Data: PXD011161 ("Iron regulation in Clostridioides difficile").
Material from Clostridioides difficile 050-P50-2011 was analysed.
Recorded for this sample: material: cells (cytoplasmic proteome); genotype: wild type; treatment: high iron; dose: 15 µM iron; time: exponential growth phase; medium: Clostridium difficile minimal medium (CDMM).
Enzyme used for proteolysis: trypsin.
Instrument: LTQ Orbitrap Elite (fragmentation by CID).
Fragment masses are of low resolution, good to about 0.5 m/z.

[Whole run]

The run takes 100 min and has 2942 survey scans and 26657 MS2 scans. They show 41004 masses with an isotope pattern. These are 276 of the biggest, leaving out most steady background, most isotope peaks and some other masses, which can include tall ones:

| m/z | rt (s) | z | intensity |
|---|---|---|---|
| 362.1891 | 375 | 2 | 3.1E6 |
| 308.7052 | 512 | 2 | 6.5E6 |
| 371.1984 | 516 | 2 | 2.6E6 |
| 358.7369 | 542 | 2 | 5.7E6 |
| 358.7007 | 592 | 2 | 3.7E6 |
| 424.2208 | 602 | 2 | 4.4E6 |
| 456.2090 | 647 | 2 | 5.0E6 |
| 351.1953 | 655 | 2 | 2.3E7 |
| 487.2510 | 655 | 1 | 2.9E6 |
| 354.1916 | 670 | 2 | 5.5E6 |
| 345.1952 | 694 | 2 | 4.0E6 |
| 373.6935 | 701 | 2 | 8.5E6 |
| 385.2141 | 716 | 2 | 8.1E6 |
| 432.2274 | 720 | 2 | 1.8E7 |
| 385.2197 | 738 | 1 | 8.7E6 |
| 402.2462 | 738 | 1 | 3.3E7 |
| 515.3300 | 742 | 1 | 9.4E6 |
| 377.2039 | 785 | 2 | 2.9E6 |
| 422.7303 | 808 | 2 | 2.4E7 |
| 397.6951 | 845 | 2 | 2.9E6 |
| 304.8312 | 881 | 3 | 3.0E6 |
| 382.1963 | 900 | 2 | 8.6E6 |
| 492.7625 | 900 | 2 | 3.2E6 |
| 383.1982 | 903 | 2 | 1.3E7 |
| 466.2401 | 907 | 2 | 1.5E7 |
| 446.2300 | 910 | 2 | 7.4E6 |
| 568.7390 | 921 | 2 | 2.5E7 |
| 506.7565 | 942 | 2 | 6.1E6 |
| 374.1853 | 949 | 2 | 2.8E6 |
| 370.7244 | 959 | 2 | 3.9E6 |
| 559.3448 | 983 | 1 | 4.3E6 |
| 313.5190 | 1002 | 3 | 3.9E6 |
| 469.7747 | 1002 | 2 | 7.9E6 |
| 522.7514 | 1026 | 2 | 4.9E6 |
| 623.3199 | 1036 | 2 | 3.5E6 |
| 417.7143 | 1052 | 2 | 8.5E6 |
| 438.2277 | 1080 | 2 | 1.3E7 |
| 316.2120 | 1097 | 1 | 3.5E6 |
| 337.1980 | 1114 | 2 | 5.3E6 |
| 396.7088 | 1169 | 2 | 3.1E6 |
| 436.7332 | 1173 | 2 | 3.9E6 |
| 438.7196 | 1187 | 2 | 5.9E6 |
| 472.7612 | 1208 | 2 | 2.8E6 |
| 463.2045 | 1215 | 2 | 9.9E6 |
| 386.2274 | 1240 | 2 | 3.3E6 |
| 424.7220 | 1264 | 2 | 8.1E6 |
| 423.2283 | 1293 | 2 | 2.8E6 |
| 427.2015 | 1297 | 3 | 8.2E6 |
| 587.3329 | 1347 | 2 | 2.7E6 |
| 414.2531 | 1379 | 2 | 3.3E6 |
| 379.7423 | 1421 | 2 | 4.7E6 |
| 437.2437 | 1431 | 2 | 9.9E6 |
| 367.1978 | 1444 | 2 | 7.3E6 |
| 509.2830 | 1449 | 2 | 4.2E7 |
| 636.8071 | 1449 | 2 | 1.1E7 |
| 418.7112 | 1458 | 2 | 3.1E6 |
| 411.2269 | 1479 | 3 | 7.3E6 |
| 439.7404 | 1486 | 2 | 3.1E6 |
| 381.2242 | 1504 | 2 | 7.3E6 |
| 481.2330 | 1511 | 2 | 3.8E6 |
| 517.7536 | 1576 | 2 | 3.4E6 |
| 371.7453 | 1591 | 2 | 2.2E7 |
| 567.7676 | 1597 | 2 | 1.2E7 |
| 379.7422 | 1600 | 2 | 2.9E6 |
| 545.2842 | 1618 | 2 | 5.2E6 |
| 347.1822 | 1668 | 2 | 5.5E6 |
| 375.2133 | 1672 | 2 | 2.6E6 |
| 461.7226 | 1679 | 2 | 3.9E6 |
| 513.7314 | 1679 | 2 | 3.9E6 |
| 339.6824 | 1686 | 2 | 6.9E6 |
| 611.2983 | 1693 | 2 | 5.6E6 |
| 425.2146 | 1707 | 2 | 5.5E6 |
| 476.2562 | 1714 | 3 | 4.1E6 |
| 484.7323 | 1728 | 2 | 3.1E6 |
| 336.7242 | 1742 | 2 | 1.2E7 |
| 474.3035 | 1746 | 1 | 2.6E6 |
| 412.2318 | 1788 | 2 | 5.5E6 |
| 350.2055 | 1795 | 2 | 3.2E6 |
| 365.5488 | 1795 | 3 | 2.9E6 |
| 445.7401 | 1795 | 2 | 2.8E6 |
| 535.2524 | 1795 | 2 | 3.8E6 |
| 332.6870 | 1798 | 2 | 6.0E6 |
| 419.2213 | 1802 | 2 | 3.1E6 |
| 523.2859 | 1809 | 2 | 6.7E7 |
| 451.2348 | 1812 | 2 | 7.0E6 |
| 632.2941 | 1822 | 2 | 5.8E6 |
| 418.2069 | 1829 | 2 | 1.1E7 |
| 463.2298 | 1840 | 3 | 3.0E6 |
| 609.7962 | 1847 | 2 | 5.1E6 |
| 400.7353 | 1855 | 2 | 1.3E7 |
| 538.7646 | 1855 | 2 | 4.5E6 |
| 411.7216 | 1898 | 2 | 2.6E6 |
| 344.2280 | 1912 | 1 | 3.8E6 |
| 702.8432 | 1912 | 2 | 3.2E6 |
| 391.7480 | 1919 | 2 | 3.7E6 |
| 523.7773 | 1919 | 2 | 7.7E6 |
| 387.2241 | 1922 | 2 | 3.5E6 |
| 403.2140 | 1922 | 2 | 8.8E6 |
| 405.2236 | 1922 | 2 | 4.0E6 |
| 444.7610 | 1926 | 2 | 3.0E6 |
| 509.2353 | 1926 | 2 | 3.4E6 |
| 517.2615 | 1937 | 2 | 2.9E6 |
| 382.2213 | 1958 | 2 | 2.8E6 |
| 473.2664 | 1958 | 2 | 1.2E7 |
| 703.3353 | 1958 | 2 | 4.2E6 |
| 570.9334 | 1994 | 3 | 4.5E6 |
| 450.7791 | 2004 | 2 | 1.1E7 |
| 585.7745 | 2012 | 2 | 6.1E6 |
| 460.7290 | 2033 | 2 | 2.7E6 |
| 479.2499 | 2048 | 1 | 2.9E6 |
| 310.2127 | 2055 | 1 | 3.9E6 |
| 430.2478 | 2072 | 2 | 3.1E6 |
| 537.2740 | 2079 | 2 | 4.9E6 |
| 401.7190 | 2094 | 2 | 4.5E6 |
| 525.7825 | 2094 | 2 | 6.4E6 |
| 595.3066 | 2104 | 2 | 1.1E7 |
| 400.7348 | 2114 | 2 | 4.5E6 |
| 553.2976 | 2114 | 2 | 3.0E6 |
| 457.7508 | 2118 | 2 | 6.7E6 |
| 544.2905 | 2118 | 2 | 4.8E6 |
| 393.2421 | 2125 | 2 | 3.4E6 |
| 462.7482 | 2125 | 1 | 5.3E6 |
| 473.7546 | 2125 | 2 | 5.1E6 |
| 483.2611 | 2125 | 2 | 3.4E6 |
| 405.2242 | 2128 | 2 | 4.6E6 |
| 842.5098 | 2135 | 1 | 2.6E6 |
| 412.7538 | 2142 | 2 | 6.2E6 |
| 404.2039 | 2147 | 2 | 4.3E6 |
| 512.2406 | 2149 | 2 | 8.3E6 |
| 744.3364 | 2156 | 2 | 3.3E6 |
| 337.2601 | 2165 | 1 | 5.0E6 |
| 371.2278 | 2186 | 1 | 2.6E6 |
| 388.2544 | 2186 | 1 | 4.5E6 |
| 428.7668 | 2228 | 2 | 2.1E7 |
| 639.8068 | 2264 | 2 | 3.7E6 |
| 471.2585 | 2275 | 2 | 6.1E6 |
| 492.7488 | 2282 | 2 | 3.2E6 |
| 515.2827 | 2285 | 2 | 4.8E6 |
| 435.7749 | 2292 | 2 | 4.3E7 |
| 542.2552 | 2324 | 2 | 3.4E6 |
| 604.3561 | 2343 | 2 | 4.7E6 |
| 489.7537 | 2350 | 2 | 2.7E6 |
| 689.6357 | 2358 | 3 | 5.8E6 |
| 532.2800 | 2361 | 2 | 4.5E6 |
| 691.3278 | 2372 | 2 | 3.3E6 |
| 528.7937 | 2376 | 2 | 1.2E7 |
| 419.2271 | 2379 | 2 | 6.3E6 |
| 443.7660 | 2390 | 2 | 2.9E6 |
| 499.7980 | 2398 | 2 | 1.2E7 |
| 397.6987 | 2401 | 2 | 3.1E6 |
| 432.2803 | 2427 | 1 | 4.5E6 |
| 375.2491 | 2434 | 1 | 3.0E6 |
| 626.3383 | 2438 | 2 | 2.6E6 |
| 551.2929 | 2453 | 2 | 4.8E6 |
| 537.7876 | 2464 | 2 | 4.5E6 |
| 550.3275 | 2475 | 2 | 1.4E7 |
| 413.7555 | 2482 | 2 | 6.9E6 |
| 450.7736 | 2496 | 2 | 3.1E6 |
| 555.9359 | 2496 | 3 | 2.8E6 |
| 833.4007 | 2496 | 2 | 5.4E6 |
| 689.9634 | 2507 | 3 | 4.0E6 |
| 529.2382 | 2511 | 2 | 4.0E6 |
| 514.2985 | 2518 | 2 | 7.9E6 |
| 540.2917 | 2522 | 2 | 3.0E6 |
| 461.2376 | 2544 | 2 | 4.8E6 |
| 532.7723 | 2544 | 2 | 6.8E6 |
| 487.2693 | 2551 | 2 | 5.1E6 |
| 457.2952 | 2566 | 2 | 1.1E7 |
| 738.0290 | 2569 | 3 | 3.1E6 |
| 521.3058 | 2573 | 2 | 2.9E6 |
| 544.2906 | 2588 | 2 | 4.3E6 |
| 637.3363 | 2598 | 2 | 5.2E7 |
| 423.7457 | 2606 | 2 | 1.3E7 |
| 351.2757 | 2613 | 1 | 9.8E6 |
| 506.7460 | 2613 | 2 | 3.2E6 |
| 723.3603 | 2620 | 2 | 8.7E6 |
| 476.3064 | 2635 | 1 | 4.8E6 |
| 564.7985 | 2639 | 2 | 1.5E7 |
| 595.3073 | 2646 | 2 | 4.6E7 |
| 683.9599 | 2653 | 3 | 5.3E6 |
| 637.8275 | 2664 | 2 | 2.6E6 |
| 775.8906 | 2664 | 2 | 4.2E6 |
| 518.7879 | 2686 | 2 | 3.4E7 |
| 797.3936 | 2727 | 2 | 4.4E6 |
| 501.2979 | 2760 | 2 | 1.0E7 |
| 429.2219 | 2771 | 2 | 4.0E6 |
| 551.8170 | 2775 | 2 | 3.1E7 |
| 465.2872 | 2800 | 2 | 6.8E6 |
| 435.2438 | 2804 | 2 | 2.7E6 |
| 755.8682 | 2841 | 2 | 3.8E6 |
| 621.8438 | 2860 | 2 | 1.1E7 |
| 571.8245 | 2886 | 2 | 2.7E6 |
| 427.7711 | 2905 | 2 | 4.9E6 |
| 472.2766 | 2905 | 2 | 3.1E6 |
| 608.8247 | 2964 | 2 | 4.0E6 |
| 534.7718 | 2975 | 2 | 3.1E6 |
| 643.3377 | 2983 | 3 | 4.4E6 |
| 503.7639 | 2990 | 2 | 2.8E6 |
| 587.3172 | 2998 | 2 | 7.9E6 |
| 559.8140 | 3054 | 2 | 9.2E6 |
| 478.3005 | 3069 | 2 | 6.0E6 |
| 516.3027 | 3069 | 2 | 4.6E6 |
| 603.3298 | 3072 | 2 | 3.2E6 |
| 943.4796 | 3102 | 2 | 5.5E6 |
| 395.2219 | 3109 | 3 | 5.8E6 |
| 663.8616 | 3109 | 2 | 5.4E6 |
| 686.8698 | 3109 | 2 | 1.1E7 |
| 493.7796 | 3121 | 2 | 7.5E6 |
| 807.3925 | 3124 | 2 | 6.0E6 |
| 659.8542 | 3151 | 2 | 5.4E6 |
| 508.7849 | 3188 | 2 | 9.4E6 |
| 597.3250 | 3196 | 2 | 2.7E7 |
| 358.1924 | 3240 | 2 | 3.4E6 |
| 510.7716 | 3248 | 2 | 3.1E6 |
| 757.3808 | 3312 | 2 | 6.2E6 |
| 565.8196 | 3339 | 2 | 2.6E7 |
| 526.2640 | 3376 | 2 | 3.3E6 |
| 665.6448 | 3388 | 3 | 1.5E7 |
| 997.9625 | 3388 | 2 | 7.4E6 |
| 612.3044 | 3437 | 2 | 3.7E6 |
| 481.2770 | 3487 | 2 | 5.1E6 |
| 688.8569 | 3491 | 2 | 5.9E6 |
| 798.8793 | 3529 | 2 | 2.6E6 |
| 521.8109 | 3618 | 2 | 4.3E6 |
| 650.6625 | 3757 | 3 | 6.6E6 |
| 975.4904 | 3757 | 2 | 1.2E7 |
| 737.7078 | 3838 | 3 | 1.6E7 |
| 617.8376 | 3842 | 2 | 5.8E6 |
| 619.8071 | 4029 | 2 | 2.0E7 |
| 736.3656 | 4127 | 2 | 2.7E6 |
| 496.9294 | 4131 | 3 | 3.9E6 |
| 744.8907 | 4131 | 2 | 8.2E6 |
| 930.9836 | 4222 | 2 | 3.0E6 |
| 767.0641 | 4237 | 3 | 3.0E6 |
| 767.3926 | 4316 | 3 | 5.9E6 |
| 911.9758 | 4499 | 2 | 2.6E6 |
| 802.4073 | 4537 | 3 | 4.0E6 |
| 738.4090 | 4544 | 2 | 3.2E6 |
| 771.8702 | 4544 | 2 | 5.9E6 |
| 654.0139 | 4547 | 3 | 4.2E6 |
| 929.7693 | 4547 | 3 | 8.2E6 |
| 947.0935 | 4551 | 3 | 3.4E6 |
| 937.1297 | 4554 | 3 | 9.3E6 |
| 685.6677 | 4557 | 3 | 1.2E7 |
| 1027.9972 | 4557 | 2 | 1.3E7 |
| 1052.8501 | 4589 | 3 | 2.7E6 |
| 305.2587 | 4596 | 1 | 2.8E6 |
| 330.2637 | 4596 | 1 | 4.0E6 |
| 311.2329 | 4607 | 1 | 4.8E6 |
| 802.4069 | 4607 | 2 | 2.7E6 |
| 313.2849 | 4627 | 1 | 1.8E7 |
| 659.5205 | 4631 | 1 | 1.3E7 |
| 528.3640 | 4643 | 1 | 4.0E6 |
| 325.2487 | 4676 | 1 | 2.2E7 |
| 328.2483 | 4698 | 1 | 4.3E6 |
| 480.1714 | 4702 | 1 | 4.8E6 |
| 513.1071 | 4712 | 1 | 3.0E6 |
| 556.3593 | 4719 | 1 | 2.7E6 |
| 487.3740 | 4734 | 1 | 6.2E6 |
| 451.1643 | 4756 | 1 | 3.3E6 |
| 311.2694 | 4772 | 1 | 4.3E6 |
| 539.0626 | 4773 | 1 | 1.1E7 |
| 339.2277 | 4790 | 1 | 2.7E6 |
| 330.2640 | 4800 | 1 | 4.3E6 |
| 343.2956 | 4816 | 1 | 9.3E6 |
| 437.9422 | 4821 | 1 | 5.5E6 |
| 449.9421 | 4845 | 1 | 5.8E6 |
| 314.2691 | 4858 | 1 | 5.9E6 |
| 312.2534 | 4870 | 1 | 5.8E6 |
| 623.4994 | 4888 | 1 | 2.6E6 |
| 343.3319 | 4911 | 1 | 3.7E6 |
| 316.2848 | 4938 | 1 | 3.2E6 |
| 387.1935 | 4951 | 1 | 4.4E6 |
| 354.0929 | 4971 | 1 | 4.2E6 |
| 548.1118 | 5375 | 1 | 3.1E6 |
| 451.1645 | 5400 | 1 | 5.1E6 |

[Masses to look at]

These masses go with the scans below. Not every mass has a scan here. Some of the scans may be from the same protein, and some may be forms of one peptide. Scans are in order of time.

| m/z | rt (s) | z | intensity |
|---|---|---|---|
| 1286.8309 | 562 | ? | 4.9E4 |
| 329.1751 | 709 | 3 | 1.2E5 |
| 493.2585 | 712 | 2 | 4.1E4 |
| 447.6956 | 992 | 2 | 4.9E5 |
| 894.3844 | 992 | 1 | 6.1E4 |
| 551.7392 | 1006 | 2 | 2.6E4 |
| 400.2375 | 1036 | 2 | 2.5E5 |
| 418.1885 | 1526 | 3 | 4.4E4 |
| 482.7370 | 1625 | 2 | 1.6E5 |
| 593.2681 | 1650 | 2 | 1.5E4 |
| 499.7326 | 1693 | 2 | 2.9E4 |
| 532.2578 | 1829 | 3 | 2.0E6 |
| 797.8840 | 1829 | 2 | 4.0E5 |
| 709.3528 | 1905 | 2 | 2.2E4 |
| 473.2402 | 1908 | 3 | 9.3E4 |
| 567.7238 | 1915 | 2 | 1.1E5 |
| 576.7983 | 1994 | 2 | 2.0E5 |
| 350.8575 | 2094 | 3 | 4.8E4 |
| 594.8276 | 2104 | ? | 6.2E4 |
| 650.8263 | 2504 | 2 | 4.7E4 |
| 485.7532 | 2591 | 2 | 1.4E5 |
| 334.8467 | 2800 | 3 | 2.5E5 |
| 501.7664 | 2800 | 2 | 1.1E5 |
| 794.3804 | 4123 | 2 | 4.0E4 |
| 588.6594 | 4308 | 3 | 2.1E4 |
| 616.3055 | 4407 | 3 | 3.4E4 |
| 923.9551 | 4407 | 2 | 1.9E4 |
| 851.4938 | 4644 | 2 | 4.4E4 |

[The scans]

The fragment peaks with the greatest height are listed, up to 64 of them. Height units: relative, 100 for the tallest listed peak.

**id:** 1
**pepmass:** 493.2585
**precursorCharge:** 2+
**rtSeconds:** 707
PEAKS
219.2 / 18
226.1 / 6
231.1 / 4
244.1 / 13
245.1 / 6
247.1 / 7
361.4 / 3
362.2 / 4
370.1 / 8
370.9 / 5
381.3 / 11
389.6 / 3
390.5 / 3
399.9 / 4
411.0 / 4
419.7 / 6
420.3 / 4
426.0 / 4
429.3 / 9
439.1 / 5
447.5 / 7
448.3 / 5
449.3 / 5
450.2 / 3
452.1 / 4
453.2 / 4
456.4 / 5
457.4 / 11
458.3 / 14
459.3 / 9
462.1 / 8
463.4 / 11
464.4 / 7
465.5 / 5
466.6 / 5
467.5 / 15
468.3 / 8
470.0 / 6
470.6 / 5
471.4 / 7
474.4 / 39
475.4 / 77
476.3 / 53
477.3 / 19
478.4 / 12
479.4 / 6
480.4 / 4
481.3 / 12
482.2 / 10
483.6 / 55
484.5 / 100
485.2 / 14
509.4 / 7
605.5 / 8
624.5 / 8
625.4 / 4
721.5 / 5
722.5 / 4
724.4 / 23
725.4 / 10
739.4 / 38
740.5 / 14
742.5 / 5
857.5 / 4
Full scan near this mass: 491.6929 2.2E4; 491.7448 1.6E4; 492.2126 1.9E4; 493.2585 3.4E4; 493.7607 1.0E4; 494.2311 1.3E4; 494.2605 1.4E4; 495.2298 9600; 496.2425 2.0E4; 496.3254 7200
ID: FVDDKHPK 0.99
Source protein: Membrane protein (BN1095_460045, A0A031WHI2)
Annotation:
a2 219.2
y2 244.1
b2 247.1
b3 362.2
y3 381.3
b4 477.3
parent-H2O++ 484.5
y4 509.4
b5 605.5
y5 624.5
y5 13C 625.4
y6-H2O 721.5
b6-H2O 724.4
y6 739.4
y6 13C 740.5
b6 742.5

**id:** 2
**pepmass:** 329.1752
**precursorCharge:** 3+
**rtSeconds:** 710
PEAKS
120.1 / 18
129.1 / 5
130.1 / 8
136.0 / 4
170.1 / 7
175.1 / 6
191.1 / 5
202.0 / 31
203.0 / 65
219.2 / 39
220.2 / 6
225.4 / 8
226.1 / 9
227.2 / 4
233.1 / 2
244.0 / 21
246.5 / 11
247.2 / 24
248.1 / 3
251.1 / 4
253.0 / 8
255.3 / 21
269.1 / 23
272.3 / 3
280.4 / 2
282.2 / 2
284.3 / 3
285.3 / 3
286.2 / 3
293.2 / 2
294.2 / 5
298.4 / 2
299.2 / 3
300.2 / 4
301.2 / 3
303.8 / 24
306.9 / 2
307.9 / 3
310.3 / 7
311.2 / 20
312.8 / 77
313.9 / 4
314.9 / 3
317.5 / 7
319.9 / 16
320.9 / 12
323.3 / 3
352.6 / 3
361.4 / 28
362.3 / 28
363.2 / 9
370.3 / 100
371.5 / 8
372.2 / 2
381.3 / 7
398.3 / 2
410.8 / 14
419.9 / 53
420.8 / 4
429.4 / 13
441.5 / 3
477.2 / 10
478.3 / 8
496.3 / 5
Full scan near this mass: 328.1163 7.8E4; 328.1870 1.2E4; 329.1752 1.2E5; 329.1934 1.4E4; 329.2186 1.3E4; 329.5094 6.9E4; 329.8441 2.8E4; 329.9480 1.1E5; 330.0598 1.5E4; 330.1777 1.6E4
The same neutral mass as scan 1, in a different charge state and at about the same time. Recurring here: scan 1's b2, b4, y2 and y3.
ID: FVDDKHPK 0.99
Source protein: Membrane protein (BN1095_460045, A0A031WHI2)
Annotation:
F immonium 120.1
a2 219.2
y2-H2O 226.1
y2 244.0
b2 247.2
y4++ 255.3
y5++ 312.8
y6++ 370.3
y3 381.3
y7++ 419.9
b4 477.2

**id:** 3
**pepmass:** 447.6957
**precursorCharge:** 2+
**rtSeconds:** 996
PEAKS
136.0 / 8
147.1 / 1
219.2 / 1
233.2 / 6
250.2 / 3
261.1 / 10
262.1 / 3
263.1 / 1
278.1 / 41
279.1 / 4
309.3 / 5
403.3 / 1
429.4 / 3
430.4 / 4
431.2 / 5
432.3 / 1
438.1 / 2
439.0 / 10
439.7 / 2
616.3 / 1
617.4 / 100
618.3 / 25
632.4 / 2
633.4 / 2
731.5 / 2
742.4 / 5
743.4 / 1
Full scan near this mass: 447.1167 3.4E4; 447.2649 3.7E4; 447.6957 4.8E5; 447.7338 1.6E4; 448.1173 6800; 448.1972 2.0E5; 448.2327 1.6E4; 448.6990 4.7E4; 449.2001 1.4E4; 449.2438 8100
ID: YNPEEDK 0.99
Source protein: Membrane protein (SAMEA1710456_00339, A0AAX3GVM6)
Annotation:
a2 250.2
b2-NH3 261.1
b2 278.1
y5++ 309.3
parent-H2O++ 439.0
y5 617.4
y5 13C 618.3
b5 633.4

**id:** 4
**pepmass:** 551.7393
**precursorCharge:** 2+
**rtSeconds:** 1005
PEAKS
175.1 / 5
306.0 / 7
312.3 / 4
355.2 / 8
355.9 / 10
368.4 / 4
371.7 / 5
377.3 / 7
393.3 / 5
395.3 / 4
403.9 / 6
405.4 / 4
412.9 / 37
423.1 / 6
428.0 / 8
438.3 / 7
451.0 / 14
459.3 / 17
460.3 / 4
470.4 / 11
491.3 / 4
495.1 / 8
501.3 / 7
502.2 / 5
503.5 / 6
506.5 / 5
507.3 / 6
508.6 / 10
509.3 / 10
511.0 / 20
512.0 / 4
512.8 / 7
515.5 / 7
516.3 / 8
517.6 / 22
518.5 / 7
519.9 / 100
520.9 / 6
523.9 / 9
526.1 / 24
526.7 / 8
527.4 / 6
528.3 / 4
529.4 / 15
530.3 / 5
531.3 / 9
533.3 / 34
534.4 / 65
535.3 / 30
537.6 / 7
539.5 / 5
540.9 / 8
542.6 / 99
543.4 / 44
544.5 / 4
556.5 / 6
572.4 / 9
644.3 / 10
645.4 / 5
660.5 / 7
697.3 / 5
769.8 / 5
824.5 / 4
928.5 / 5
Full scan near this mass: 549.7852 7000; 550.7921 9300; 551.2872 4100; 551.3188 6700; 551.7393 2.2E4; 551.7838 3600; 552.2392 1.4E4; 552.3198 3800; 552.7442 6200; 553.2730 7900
ID: YDDHIM[Oxidation]HR 0.95
Source protein: LmbE-like deacetylase (SAMEA1402399_03329, A0AB74QFG5)
Annotation:
y1 175.1
y2 312.3
y5++ 355.2
y6++ 412.9
y3 459.3
y3 13C 460.3
y7++ 470.4
b4 531.3
parent-H2O++ 542.6
y4 572.4
b5 644.3
b5 13C 645.4
y6 824.5
b7 928.5

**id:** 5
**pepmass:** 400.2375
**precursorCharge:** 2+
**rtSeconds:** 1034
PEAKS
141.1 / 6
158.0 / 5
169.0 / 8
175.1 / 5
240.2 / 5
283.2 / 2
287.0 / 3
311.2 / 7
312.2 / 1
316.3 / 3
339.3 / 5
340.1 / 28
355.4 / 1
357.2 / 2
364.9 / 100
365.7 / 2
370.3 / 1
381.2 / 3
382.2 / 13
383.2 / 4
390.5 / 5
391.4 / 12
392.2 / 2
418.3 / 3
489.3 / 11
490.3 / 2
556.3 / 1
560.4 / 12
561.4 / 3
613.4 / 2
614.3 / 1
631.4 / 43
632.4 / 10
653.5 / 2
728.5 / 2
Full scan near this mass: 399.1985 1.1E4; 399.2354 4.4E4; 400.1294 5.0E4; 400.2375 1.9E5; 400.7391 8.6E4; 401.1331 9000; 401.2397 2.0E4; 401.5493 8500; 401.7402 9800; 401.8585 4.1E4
ID: APAAATGIK 0.99
Source protein: 2-oxoglutarate oxidoreductase (porB_2, A0A031WCZ3)
Annotation:
a2 141.1
b2 169.0
b3 240.2
b4 311.2
y7++ 316.3
y8++ 364.9
b5 382.2
b5 13C 383.2
parent-H2O++ 391.4
y4 418.3
y5 489.3
y5 13C 490.3
y6 560.4
y6 13C 561.4
y7 631.4
y7 13C 632.4
b8 653.5
y8 728.5

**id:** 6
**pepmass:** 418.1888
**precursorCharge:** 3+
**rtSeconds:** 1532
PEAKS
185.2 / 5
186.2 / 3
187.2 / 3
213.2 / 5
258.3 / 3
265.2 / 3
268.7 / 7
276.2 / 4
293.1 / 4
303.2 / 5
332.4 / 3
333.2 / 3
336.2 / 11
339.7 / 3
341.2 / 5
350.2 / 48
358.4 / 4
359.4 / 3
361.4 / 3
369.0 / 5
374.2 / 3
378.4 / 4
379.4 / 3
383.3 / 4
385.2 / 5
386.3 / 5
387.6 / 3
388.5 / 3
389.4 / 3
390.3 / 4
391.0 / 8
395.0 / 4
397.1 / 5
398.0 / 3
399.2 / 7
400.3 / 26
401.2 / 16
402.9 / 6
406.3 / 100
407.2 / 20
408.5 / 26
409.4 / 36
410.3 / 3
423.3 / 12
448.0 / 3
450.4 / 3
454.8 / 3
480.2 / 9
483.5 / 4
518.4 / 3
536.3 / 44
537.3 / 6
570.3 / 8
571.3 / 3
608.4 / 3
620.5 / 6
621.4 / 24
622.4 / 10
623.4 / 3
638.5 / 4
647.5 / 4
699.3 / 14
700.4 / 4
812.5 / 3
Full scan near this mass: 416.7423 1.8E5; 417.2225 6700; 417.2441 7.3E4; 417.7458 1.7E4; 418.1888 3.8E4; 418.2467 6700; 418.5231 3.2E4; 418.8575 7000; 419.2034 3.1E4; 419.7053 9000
ID: EGTHYELM[Oxidation]EK 0.95
Source protein: LmbE-like deacetylase (SAMEA1402399_03329, A0AB74QFG5)
Annotation:
b2 187.2
y2 276.2
b6-H2O++ or y8-H2O+++ 350.2
y3 423.3
b8-H2O++ 480.2
y4 536.3
y4 13C 537.3
b6-H2O 699.3
b6-H2O 13C 700.4

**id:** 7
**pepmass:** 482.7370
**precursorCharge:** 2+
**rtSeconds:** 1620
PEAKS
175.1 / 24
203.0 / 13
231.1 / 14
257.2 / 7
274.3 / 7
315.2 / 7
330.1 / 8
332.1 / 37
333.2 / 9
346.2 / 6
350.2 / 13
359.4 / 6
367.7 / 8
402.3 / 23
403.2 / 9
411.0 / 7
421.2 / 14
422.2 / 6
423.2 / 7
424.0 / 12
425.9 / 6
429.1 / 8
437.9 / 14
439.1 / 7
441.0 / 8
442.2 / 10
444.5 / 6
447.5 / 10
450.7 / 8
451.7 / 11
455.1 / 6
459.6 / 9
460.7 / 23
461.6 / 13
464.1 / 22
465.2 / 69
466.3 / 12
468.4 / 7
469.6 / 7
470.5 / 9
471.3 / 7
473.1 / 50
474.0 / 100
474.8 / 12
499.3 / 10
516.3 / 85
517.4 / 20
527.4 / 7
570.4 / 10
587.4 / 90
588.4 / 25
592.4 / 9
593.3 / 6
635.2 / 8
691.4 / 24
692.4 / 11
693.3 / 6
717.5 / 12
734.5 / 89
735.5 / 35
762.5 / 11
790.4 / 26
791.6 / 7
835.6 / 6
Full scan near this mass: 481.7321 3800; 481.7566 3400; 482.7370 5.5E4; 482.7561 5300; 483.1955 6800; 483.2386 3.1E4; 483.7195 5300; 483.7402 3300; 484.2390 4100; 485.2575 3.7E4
ID: no reliable match

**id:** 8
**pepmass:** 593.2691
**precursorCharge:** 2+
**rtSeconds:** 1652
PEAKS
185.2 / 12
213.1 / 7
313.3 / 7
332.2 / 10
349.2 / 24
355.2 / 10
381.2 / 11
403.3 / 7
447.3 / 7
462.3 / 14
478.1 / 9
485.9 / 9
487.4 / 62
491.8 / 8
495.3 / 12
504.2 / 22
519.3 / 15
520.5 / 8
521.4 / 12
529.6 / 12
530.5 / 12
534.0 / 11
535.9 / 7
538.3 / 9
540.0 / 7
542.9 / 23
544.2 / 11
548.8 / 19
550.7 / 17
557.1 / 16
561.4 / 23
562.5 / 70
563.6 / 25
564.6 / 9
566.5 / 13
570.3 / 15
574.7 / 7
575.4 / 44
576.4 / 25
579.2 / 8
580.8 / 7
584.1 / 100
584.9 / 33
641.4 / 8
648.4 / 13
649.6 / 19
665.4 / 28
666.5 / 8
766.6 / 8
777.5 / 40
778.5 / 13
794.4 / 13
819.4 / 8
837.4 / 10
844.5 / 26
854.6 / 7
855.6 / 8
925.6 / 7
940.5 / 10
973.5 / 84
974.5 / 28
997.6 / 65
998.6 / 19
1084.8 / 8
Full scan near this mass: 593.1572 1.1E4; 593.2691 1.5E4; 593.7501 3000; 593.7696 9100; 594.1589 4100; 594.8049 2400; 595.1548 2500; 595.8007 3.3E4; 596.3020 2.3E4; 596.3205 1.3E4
ID: TSGYQ[Deamidated]EGISDK 0.99
Source protein: Membrane protein (BN1095_460045, A0A031WHI2)
Annotation:
y3-NH3 332.2
y3 349.2
a4 381.2
y4 462.3
y5 519.3
b5 538.3
y10++ 542.9
parent-H2O++ 584.1
y6 648.4
y7 777.5
y7 13C 778.5
b8-H2O 819.4
b8 837.4
y8 940.5
y9 997.6
y9 13C 998.6

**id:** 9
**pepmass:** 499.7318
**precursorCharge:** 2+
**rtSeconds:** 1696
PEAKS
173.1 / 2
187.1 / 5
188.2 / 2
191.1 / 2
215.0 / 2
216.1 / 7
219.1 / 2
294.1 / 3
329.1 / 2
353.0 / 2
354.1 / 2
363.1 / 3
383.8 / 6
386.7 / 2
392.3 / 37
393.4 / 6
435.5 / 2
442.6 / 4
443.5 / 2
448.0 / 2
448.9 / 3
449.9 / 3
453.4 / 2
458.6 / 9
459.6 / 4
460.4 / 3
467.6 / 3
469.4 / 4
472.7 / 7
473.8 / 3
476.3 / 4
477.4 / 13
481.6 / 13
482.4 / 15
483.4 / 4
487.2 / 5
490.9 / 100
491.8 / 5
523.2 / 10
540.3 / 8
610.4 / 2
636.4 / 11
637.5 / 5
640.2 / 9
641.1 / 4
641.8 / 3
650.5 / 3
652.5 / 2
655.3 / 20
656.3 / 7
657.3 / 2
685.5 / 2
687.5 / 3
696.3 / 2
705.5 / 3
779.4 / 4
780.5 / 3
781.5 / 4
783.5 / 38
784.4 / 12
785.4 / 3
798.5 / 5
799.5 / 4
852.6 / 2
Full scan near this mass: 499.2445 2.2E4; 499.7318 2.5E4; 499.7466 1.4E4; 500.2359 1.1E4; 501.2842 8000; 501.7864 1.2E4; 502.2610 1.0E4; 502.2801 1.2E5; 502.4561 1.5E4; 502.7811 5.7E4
ID: unidentified

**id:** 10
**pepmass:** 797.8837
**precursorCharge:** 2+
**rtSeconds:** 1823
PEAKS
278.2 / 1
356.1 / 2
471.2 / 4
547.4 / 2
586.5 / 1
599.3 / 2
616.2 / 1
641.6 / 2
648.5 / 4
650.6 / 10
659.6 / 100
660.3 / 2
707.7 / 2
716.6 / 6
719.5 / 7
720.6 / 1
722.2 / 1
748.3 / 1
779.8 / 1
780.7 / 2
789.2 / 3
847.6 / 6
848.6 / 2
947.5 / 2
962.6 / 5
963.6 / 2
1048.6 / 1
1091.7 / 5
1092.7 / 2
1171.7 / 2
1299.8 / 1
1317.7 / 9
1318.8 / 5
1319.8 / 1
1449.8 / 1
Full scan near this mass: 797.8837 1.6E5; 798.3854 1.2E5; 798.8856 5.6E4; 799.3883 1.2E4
Relative to scan 3, the neutral mass is about 700.38 Da heavier. Recurring here: scan 3's b2. Shifted by that mass, divided by the ion's charge: that scan's y5 to 1317.7 (y12 here), y5++ to 659.6 (y12++ here).
ID: YNPEEDKATGTLEK 0.99
Source protein: Membrane protein (SAMEA1710456_00339, A0AAX3GVM6)
Annotation:
b2 278.2
y5 547.4
y6 648.5
y12-H2O++ 650.6
y12++ 659.6
b12++ 660.3
y13++ 716.6
y7 719.5
y7 13C 720.6
b6 748.3
parent-H2O++ 789.2
y8 847.6
y8 13C 848.6
b8 947.5
y9 962.6
y9 13C 963.6
b9 1048.6
y10 1091.7
y10 13C 1092.7
y12 1317.7
y12 13C 1318.8

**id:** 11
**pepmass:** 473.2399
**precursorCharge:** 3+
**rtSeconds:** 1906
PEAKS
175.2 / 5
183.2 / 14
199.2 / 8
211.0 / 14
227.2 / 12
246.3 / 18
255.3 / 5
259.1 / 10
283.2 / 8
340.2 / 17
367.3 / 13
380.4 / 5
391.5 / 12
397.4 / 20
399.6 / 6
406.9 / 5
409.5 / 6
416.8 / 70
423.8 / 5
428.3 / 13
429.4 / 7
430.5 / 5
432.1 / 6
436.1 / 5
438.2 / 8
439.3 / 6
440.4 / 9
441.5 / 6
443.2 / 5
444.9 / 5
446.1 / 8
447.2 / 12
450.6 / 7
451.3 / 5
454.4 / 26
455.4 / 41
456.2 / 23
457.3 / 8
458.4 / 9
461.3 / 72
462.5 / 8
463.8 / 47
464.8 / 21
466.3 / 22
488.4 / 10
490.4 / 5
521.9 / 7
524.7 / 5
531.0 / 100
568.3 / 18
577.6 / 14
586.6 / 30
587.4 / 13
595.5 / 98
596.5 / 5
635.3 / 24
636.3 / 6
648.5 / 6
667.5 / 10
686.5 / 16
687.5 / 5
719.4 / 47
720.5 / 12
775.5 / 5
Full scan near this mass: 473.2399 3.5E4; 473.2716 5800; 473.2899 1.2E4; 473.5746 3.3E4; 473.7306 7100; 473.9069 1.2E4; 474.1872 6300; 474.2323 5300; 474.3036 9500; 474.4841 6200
ID: EVEEVVDKEDVK 0.99
Source protein: PTS mannose transporter subunit IIC (KRM00_000284, A0A9Q7T0T9)
Annotation:
b2-H2O 211.0
y2 246.3
b3-H2O 340.2
y6++ 367.3
y10+++ 397.4
y7++ 416.8
y8++ 466.3
y4 490.4
y9++ 531.0
b5-H2O 568.3
y10++ 595.5

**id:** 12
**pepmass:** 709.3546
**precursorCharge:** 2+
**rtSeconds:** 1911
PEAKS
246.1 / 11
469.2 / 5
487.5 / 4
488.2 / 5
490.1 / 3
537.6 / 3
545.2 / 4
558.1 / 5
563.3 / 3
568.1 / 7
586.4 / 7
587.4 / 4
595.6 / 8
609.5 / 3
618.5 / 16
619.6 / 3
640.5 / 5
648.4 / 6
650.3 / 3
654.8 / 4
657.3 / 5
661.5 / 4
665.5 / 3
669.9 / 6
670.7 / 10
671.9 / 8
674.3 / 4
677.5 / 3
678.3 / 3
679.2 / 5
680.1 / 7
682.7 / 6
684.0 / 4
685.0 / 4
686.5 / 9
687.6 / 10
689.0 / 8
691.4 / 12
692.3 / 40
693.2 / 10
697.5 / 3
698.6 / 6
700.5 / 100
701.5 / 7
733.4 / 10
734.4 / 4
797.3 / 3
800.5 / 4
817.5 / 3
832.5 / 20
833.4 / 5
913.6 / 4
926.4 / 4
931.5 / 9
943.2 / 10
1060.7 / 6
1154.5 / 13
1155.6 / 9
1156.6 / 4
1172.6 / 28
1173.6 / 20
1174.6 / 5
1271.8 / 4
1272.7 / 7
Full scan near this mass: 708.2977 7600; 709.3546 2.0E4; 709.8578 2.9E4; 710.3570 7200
ID: EVEEVVDKEDVK 0.99
Source protein: PTS mannose transporter subunit IIC (KRM00_000284, A0A9Q7T0T9)
Annotation:
y2 246.1
b4-H2O 469.2
y4 490.1
y5 618.5
y5 13C 619.6
parent-H2O++ 700.5
y6 733.4
y6 13C 734.4
b7 800.5
y7 832.5
y7 13C 833.4
y8-H2O 913.6
y8 931.5
y9 1060.7
b10-H2O 1154.5
b10 1172.6
b10 13C 1173.6

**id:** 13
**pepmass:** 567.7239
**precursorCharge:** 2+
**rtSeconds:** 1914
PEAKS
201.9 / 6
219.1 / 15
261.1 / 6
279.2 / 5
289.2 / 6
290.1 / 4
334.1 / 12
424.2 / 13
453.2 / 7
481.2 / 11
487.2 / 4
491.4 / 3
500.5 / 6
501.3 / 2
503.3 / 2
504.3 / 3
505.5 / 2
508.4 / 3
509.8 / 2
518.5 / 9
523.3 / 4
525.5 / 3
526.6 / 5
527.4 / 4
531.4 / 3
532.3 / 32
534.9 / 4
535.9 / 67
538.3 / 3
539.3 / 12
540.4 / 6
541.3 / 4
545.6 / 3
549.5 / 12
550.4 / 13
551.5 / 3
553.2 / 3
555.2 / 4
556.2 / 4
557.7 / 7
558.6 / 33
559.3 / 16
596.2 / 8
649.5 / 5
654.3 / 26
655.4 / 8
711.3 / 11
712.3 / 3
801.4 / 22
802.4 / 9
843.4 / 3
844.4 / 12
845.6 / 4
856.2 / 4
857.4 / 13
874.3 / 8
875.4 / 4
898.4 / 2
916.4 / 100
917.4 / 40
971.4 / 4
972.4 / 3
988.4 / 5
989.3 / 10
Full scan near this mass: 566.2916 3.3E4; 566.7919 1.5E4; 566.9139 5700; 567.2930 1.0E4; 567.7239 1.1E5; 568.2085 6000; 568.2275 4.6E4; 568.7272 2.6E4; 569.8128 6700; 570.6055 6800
ID: AM[Oxidation]DFDDYNK 0.99
Source protein: LmbE-like deacetylase (SAMEA1402399_03329, A0AB74QFG5)
Annotation:
b2 219.1
b3 334.1
y3 424.2
a4 453.2
b4 481.2
y8++ 532.3
y4 539.3
y4 13C 540.4
parent-H2O++ 558.6
b5 596.2
y5 654.3
y5 13C 655.4
b6 711.3
b6 13C 712.3
y6 801.4
y6 13C 802.4
b7 874.3
b7 13C 875.4
y7-H2O 898.4
y7 916.4
y7 13C 917.4
b8-NH3 971.4
b8 988.4

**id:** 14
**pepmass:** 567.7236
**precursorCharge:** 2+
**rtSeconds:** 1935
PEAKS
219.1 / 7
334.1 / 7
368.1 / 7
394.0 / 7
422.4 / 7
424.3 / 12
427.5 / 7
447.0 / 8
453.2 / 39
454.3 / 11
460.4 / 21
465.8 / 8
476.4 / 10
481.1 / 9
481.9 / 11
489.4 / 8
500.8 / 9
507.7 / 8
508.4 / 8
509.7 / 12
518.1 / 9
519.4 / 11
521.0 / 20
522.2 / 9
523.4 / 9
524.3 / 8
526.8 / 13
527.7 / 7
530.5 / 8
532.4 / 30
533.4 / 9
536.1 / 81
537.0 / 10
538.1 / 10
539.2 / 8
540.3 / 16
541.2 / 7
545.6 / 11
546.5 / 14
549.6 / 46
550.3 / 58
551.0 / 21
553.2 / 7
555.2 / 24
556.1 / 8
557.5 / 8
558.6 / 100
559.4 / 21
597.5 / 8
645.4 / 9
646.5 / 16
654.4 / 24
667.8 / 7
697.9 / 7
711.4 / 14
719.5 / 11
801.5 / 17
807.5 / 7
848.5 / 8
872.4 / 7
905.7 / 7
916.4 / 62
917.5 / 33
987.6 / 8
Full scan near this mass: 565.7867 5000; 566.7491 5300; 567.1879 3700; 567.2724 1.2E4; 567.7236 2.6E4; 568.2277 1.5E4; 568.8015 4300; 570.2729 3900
The same precursor as scan 13 and at about the same time. Shared peaks include scan 13's b3, b4, b6, y3, y5, y6, y7 and y8++.
ID: AM[Oxidation]DFDDYNK 0.99
Source protein: LmbE-like deacetylase (SAMEA1402399_03329, A0AB74QFG5)
Annotation:
b2 219.1
b3 334.1
y3 424.3
b4 481.1
y8++ 532.4
parent-H2O++ 558.6
y5 654.4
b6 711.4
y6 801.5
y7 916.4
y7 13C 917.5

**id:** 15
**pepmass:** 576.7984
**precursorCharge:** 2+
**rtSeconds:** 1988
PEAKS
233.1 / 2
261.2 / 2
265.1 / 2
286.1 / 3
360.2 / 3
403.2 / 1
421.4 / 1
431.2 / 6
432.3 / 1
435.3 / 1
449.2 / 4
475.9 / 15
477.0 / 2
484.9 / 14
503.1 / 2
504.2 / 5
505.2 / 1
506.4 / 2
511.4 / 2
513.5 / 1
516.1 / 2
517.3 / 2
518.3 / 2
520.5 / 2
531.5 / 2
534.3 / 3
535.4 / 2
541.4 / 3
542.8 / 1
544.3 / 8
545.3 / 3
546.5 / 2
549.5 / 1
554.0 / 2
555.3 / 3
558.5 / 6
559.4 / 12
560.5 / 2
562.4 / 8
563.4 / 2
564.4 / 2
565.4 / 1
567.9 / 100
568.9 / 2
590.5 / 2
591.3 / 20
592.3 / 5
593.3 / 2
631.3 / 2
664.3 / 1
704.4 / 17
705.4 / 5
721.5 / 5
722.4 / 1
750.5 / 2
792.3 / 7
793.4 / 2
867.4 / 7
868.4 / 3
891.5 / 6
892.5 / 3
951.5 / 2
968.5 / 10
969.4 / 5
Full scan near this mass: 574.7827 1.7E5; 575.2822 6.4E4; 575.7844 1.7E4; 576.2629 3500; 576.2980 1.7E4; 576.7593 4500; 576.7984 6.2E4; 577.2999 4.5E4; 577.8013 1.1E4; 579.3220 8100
ID: LATYLSNNEK 0.98
Source protein: Flagellar motor rotation protein MotA (motA_2, A0AB74QF15)
Annotation:
b3 286.1
b4-H2O 431.2
b4-H2O 13C 432.3
b4 449.2
y8-H2O++ 475.9
y8++ 484.9
y4 504.2
y4 13C 505.2
a5 534.3
b5-H2O 544.3
b5-H2O 13C 545.3
b5 562.4
b5 13C 563.4
parent-H2O++ 567.9
y5 591.3
y5 13C 592.3
y6 704.4
y6 13C 705.4
y7 867.4
y7 13C 868.4
y8 968.5
y8 13C 969.4

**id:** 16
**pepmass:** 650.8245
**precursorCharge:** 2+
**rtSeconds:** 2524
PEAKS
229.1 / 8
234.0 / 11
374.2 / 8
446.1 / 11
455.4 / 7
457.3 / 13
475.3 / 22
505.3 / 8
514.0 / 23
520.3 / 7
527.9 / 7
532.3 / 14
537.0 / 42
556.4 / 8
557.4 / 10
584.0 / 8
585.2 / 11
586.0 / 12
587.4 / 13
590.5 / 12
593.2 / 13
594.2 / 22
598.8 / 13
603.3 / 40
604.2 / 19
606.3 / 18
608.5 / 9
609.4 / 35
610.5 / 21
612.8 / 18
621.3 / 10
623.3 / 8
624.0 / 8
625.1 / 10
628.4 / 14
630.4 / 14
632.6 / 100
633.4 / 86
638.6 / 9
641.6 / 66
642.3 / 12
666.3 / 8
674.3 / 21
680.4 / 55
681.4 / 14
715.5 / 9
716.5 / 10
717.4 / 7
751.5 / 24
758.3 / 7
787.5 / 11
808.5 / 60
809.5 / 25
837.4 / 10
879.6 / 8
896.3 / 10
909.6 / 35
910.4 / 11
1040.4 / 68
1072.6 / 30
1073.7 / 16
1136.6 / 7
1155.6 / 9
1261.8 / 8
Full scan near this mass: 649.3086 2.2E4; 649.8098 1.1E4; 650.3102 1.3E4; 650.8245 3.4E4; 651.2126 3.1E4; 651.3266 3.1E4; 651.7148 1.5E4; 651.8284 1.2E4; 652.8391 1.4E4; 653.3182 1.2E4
ID: EVYTGAAYEGIK 0.99
Source protein: Membrane protein (SAMEA1710456_00339, A0AAX3GVM6)
Annotation:
b2 229.1
b3-H2O 374.2
y9++ 455.4
b4-H2O 475.3
y10-H2O++ 527.9
b5-H2O 532.3
y10++ 537.0
b6-H2O 603.3
b6-H2O 13C 604.2
y5 609.4
b6 621.3
parent-H2O++ 641.6
b7-H2O 674.3
y6 680.4
y6 13C 681.4
y7 751.5
y8 808.5
y8 13C 809.5
b8-H2O 837.4
y9 909.6
y10 1072.6
y10 13C 1073.7
b11-H2O 1136.6

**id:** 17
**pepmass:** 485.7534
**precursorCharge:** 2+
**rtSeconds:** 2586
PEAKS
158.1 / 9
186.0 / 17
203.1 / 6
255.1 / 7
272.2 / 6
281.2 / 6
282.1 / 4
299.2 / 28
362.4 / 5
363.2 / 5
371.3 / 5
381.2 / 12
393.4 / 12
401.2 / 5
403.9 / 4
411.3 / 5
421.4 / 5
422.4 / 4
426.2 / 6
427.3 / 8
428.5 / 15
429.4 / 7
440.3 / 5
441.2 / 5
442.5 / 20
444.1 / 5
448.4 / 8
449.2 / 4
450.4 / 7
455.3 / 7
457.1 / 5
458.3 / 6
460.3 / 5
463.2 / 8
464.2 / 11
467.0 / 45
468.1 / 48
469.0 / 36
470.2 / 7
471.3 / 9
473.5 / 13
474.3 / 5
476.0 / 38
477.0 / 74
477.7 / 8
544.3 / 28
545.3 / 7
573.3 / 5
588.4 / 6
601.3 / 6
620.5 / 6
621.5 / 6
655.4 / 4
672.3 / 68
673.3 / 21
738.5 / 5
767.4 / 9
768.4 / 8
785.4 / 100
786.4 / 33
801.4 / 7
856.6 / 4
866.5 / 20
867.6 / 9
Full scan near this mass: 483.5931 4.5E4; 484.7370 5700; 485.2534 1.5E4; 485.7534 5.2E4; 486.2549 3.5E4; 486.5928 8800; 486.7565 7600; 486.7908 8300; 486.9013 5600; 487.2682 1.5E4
ID: NALQYSFK 0.99
Source protein: Flagellar motor rotation protein MotA (motA_2, A0AB74QF15)
Annotation:
a2 158.1
b2 186.0
b3-H2O 281.2
b3 299.2
y3 381.2
y6++ 393.4
b4 427.3
parent-H2O++ 477.0
y4 544.3
y4 13C 545.3
b5-NH3 573.3
y5 672.3
y5 13C 673.3
y6-H2O 767.4
y6 785.4
y6 13C 786.4
y7 856.6

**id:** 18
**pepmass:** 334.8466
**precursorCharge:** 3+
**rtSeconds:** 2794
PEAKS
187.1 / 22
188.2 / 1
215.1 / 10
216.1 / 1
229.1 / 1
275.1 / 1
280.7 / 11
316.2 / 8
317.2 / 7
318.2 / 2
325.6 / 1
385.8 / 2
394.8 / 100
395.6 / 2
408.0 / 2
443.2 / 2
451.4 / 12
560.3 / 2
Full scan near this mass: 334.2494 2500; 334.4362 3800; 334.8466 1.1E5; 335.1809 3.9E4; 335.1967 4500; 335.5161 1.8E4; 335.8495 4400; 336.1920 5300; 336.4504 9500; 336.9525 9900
ID: TILDFEHK 0.90
Source protein: LmbE-like deacetylase (SAMEA1402399_03329, A0AB74QFG5)
Annotation:
a2 187.1
b2 215.1
y4++ 280.7
y6++ 394.8
b4 443.2
y7++ 451.4
y4 560.3

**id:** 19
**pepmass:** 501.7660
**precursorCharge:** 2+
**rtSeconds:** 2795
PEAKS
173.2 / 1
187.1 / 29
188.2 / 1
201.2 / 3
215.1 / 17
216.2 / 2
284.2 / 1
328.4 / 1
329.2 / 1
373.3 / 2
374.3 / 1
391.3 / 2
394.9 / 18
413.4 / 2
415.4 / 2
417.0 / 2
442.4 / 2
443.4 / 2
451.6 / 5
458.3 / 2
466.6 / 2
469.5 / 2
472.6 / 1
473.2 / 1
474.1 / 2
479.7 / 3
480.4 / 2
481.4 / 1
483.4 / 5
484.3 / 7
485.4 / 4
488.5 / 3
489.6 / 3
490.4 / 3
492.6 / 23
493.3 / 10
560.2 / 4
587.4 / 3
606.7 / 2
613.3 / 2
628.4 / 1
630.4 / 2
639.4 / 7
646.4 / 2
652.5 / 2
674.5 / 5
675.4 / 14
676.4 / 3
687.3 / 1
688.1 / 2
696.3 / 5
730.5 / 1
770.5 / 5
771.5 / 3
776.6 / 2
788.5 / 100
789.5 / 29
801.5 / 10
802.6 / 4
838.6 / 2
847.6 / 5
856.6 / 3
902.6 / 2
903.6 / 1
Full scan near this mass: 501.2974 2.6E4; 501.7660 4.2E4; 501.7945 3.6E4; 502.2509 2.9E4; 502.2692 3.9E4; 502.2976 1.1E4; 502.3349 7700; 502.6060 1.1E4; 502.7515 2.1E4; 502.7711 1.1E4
The same neutral mass as scan 18, in a different charge state and at about the same time. Recurring here: that scan's b2, y4 and y6++.
ID: TILDFEHK 0.99
Source protein: LmbE-like deacetylase (SAMEA1402399_03329, A0AB74QFG5)
Annotation:
a2 187.1
b2 215.1
y6++ 394.9
parent-H2O++ 492.6
y4 560.2
y5 675.4
y5 13C 676.4
y6-H2O 770.5
y6 788.5
y6 13C 789.5
b7 856.6

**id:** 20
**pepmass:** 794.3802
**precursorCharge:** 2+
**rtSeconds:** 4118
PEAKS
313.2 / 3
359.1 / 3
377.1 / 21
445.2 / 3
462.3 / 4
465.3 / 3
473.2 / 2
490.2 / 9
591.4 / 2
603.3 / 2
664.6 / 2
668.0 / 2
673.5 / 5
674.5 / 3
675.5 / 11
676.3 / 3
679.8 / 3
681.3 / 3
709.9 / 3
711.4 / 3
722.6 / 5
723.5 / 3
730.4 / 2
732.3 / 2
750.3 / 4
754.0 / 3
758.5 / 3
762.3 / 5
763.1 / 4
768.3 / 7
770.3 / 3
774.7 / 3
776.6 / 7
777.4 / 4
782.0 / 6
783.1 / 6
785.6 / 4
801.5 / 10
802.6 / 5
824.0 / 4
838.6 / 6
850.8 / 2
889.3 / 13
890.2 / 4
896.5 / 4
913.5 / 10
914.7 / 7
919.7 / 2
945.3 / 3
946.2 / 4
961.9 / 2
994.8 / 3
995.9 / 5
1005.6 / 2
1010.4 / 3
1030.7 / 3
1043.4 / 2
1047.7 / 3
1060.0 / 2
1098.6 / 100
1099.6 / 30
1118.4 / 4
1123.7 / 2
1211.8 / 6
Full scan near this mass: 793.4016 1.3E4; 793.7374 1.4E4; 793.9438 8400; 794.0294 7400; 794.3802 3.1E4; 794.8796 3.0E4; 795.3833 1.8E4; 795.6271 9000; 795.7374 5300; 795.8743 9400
ID: DNM[Oxidation]IPYYPLGNFK 0.99
Source protein: 2-oxoglutarate oxidoreductase (porB_2, A0A031WCZ3)
Annotation:
b3 377.1
a4 462.3
y4 465.3
b4-NH3 473.2
b4 490.2
y6 675.5
y6 13C 676.3
b6-H2O 732.3
b6 750.3
y7 838.6
b7-NH3 896.5
b7 913.5
b7 13C 914.7
y9 1098.6
y9 13C 1099.6
b9 1123.7
y10 1211.8

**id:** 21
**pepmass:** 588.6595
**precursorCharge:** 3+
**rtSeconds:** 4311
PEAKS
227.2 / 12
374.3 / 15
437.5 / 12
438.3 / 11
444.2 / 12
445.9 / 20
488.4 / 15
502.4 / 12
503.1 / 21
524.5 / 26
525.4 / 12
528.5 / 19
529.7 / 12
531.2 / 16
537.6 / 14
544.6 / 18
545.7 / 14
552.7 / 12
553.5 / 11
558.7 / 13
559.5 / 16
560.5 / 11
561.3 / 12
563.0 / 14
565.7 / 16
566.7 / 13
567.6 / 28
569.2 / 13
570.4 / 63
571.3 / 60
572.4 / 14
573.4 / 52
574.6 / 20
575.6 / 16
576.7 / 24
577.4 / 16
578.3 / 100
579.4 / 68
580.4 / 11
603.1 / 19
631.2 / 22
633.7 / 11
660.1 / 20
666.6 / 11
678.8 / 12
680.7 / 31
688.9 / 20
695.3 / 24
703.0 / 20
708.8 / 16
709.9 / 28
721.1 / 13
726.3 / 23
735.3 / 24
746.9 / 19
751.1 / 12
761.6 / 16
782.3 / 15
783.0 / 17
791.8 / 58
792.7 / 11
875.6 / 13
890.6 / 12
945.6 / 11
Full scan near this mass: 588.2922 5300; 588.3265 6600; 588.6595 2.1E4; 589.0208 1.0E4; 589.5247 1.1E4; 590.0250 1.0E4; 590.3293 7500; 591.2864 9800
ID: unassigned

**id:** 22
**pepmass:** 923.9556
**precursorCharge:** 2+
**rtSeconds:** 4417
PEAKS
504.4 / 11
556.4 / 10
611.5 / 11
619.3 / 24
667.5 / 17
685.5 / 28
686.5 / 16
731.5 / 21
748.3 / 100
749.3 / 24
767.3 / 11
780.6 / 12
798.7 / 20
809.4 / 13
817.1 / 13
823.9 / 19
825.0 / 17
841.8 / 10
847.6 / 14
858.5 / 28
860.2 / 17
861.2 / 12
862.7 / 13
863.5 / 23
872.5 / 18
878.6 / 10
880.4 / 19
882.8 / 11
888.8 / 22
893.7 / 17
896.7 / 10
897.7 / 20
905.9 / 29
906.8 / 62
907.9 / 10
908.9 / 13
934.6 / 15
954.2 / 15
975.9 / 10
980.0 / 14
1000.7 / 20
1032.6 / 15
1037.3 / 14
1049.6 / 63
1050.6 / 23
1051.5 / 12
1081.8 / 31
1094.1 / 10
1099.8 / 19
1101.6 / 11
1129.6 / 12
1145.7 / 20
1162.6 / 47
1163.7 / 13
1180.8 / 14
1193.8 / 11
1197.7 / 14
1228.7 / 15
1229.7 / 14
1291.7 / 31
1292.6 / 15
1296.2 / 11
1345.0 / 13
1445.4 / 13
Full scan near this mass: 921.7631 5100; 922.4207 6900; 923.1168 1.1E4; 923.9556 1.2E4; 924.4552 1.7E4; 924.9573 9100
ID: SILELEIDSVEDTNNR 0.99
Source protein: Flagellar motor rotation protein MotA (motA_2, A0AB74QF15)
Annotation:
y4 504.4
b5 556.4
y5 619.3
b6-H2O 667.5
b6 685.5
b6 13C 686.5
y6 748.3
y6 13C 749.3
b7-H2O 780.6
b7 798.7
y7 847.6
y8 934.6
b9 1000.7
y9 1049.6
y9 13C 1050.6
b10-H2O 1081.8
b10 1099.8
y10 1162.6
y10 13C 1163.7
b11 1228.7
b11 13C 1229.7
y11 1291.7
y11 13C 1292.6

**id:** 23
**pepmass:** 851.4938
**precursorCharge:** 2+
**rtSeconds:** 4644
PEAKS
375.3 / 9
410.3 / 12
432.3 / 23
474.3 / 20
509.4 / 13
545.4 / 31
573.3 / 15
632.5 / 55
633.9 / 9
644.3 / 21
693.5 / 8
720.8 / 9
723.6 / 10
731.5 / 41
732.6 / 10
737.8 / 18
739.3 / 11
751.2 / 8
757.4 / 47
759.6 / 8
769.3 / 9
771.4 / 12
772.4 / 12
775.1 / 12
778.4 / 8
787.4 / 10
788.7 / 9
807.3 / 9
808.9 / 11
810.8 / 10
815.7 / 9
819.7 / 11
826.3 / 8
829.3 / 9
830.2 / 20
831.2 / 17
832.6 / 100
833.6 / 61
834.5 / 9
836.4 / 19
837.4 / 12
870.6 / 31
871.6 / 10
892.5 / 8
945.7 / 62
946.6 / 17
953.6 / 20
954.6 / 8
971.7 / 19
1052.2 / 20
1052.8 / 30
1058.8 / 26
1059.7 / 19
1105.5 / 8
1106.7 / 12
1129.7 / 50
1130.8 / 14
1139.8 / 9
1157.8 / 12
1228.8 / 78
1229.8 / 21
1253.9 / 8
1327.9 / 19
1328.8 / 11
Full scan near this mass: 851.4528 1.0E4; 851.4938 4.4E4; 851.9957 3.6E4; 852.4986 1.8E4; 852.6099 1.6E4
ID: VGM[Oxidation]AVVALLTVSLGLDK 0.99
Source protein: Membrane protein (BN1095_460045, A0A031WHI2)
Annotation:
b4 or y3 375.3
y4 432.3
b5 474.3
y5 545.4
b6 573.3
y6 632.5
b7 644.3
y7 731.5
y7 13C 732.6
b8 757.4
y8 832.6
y8 13C 833.6
b9 870.6
b9 13C 871.6
y9 945.7
y9 13C 946.6
b10-H2O 953.6
b10 971.7
y10 1058.8
y10 13C 1059.7
y11 1129.7
y11 13C 1130.8
b12-H2O 1139.8
b12 1157.8
y12 1228.8
y12 13C 1229.8
y13 or b14 1327.9

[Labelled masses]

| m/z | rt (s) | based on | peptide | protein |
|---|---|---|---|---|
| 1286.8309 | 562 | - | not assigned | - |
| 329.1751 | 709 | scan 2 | FVDDKHPK | Membrane protein (A0A031WHI2) |
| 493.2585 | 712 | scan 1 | FVDDKHPK | Membrane protein (A0A031WHI2) |
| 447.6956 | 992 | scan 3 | YNPEEDK | Membrane protein (A0AAX3GVM6) |
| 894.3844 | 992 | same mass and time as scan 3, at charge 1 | YNPEEDK | Membrane protein (A0AAX3GVM6) |
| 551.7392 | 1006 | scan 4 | YDDHIM[Oxidation]HR | LmbE-like deacetylase (A0AB74QFG5) |
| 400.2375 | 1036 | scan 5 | APAAATGIK | 2-oxoglutarate oxidoreductase (A0A031WCZ3) |
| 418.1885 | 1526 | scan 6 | EGTHYELM[Oxidation]EK | LmbE-like deacetylase (A0AB74QFG5) |
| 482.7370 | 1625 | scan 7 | not assigned | - |
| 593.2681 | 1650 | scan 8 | TSGYQ[Deamidated]EGISDK | Membrane protein (A0A031WHI2) |
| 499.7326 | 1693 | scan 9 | not assigned | - |
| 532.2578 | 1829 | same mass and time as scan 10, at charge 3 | YNPEEDKATGTLEK | Membrane protein (A0AAX3GVM6) |
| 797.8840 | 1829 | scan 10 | YNPEEDKATGTLEK | Membrane protein (A0AAX3GVM6) |
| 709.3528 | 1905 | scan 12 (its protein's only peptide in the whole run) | EVEEVVDKEDVK | PTS mannose transporter subunit IIC (A0A9Q7T0T9) (rests on one peptide) |
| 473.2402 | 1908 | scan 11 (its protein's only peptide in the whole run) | EVEEVVDKEDVK | PTS mannose transporter subunit IIC (A0A9Q7T0T9) (rests on one peptide) |
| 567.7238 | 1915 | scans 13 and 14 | AM[Oxidation]DFDDYNK | LmbE-like deacetylase (A0AB74QFG5) |
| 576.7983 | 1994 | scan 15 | LATYLSNNEK | Flagellar motor rotation protein MotA (A0AB74QF15) |
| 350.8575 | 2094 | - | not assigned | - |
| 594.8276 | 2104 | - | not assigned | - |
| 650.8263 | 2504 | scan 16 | EVYTGAAYEGIK | Membrane protein (A0AAX3GVM6) |
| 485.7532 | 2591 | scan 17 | NALQYSFK | Flagellar motor rotation protein MotA (A0AB74QF15) |
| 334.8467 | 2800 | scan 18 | TILDFEHK | LmbE-like deacetylase (A0AB74QFG5) |
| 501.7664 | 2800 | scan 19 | TILDFEHK | LmbE-like deacetylase (A0AB74QFG5) |
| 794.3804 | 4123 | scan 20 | DNM[Oxidation]IPYYPLGNFK | 2-oxoglutarate oxidoreductase (A0A031WCZ3) |
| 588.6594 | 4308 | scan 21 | not assigned | - |
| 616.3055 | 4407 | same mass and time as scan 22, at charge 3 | SILELEIDSVEDTNNR | Flagellar motor rotation protein MotA (A0AB74QF15) |
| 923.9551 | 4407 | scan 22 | SILELEIDSVEDTNNR | Flagellar motor rotation protein MotA (A0AB74QF15) |
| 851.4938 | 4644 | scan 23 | VGM[Oxidation]AVVALLTVSLGLDK | Membrane protein (A0A031WHI2) |

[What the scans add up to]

- Scans 1, 2, 8 and 23: 3 peptides of Membrane protein (BN1095_460045, A0A031WHI2). These scans cover residues 125-141, 297-304 and 354-364 of its 364 residues.
- Scans 3, 10 and 16: 3 peptides of Membrane protein (SAMEA1710456_00339, A0AAX3GVM6). These scans cover residues 192-205 and 266-277 of its 389 residues.
- Scans 4, 6, 13, 14, 18 and 19: 4 peptides of LmbE-like deacetylase (SAMEA1402399_03329, A0AB74QFG5). These scans cover residues 135-152, 166-173 and 213-221 of its 266 residues.
- Scans 5 and 20: 2 peptides of 2-oxoglutarate oxidoreductase (porB_2, A0A031WCZ3). These scans cover residues 72-80 and 230-242 of its 250 residues.
- Scans 15, 17 and 22: 3 peptides of Flagellar motor rotation protein MotA (motA_2, A0AB74QF15). These scans cover residues 65-72, 130-145 and 245-254 of its 272 residues.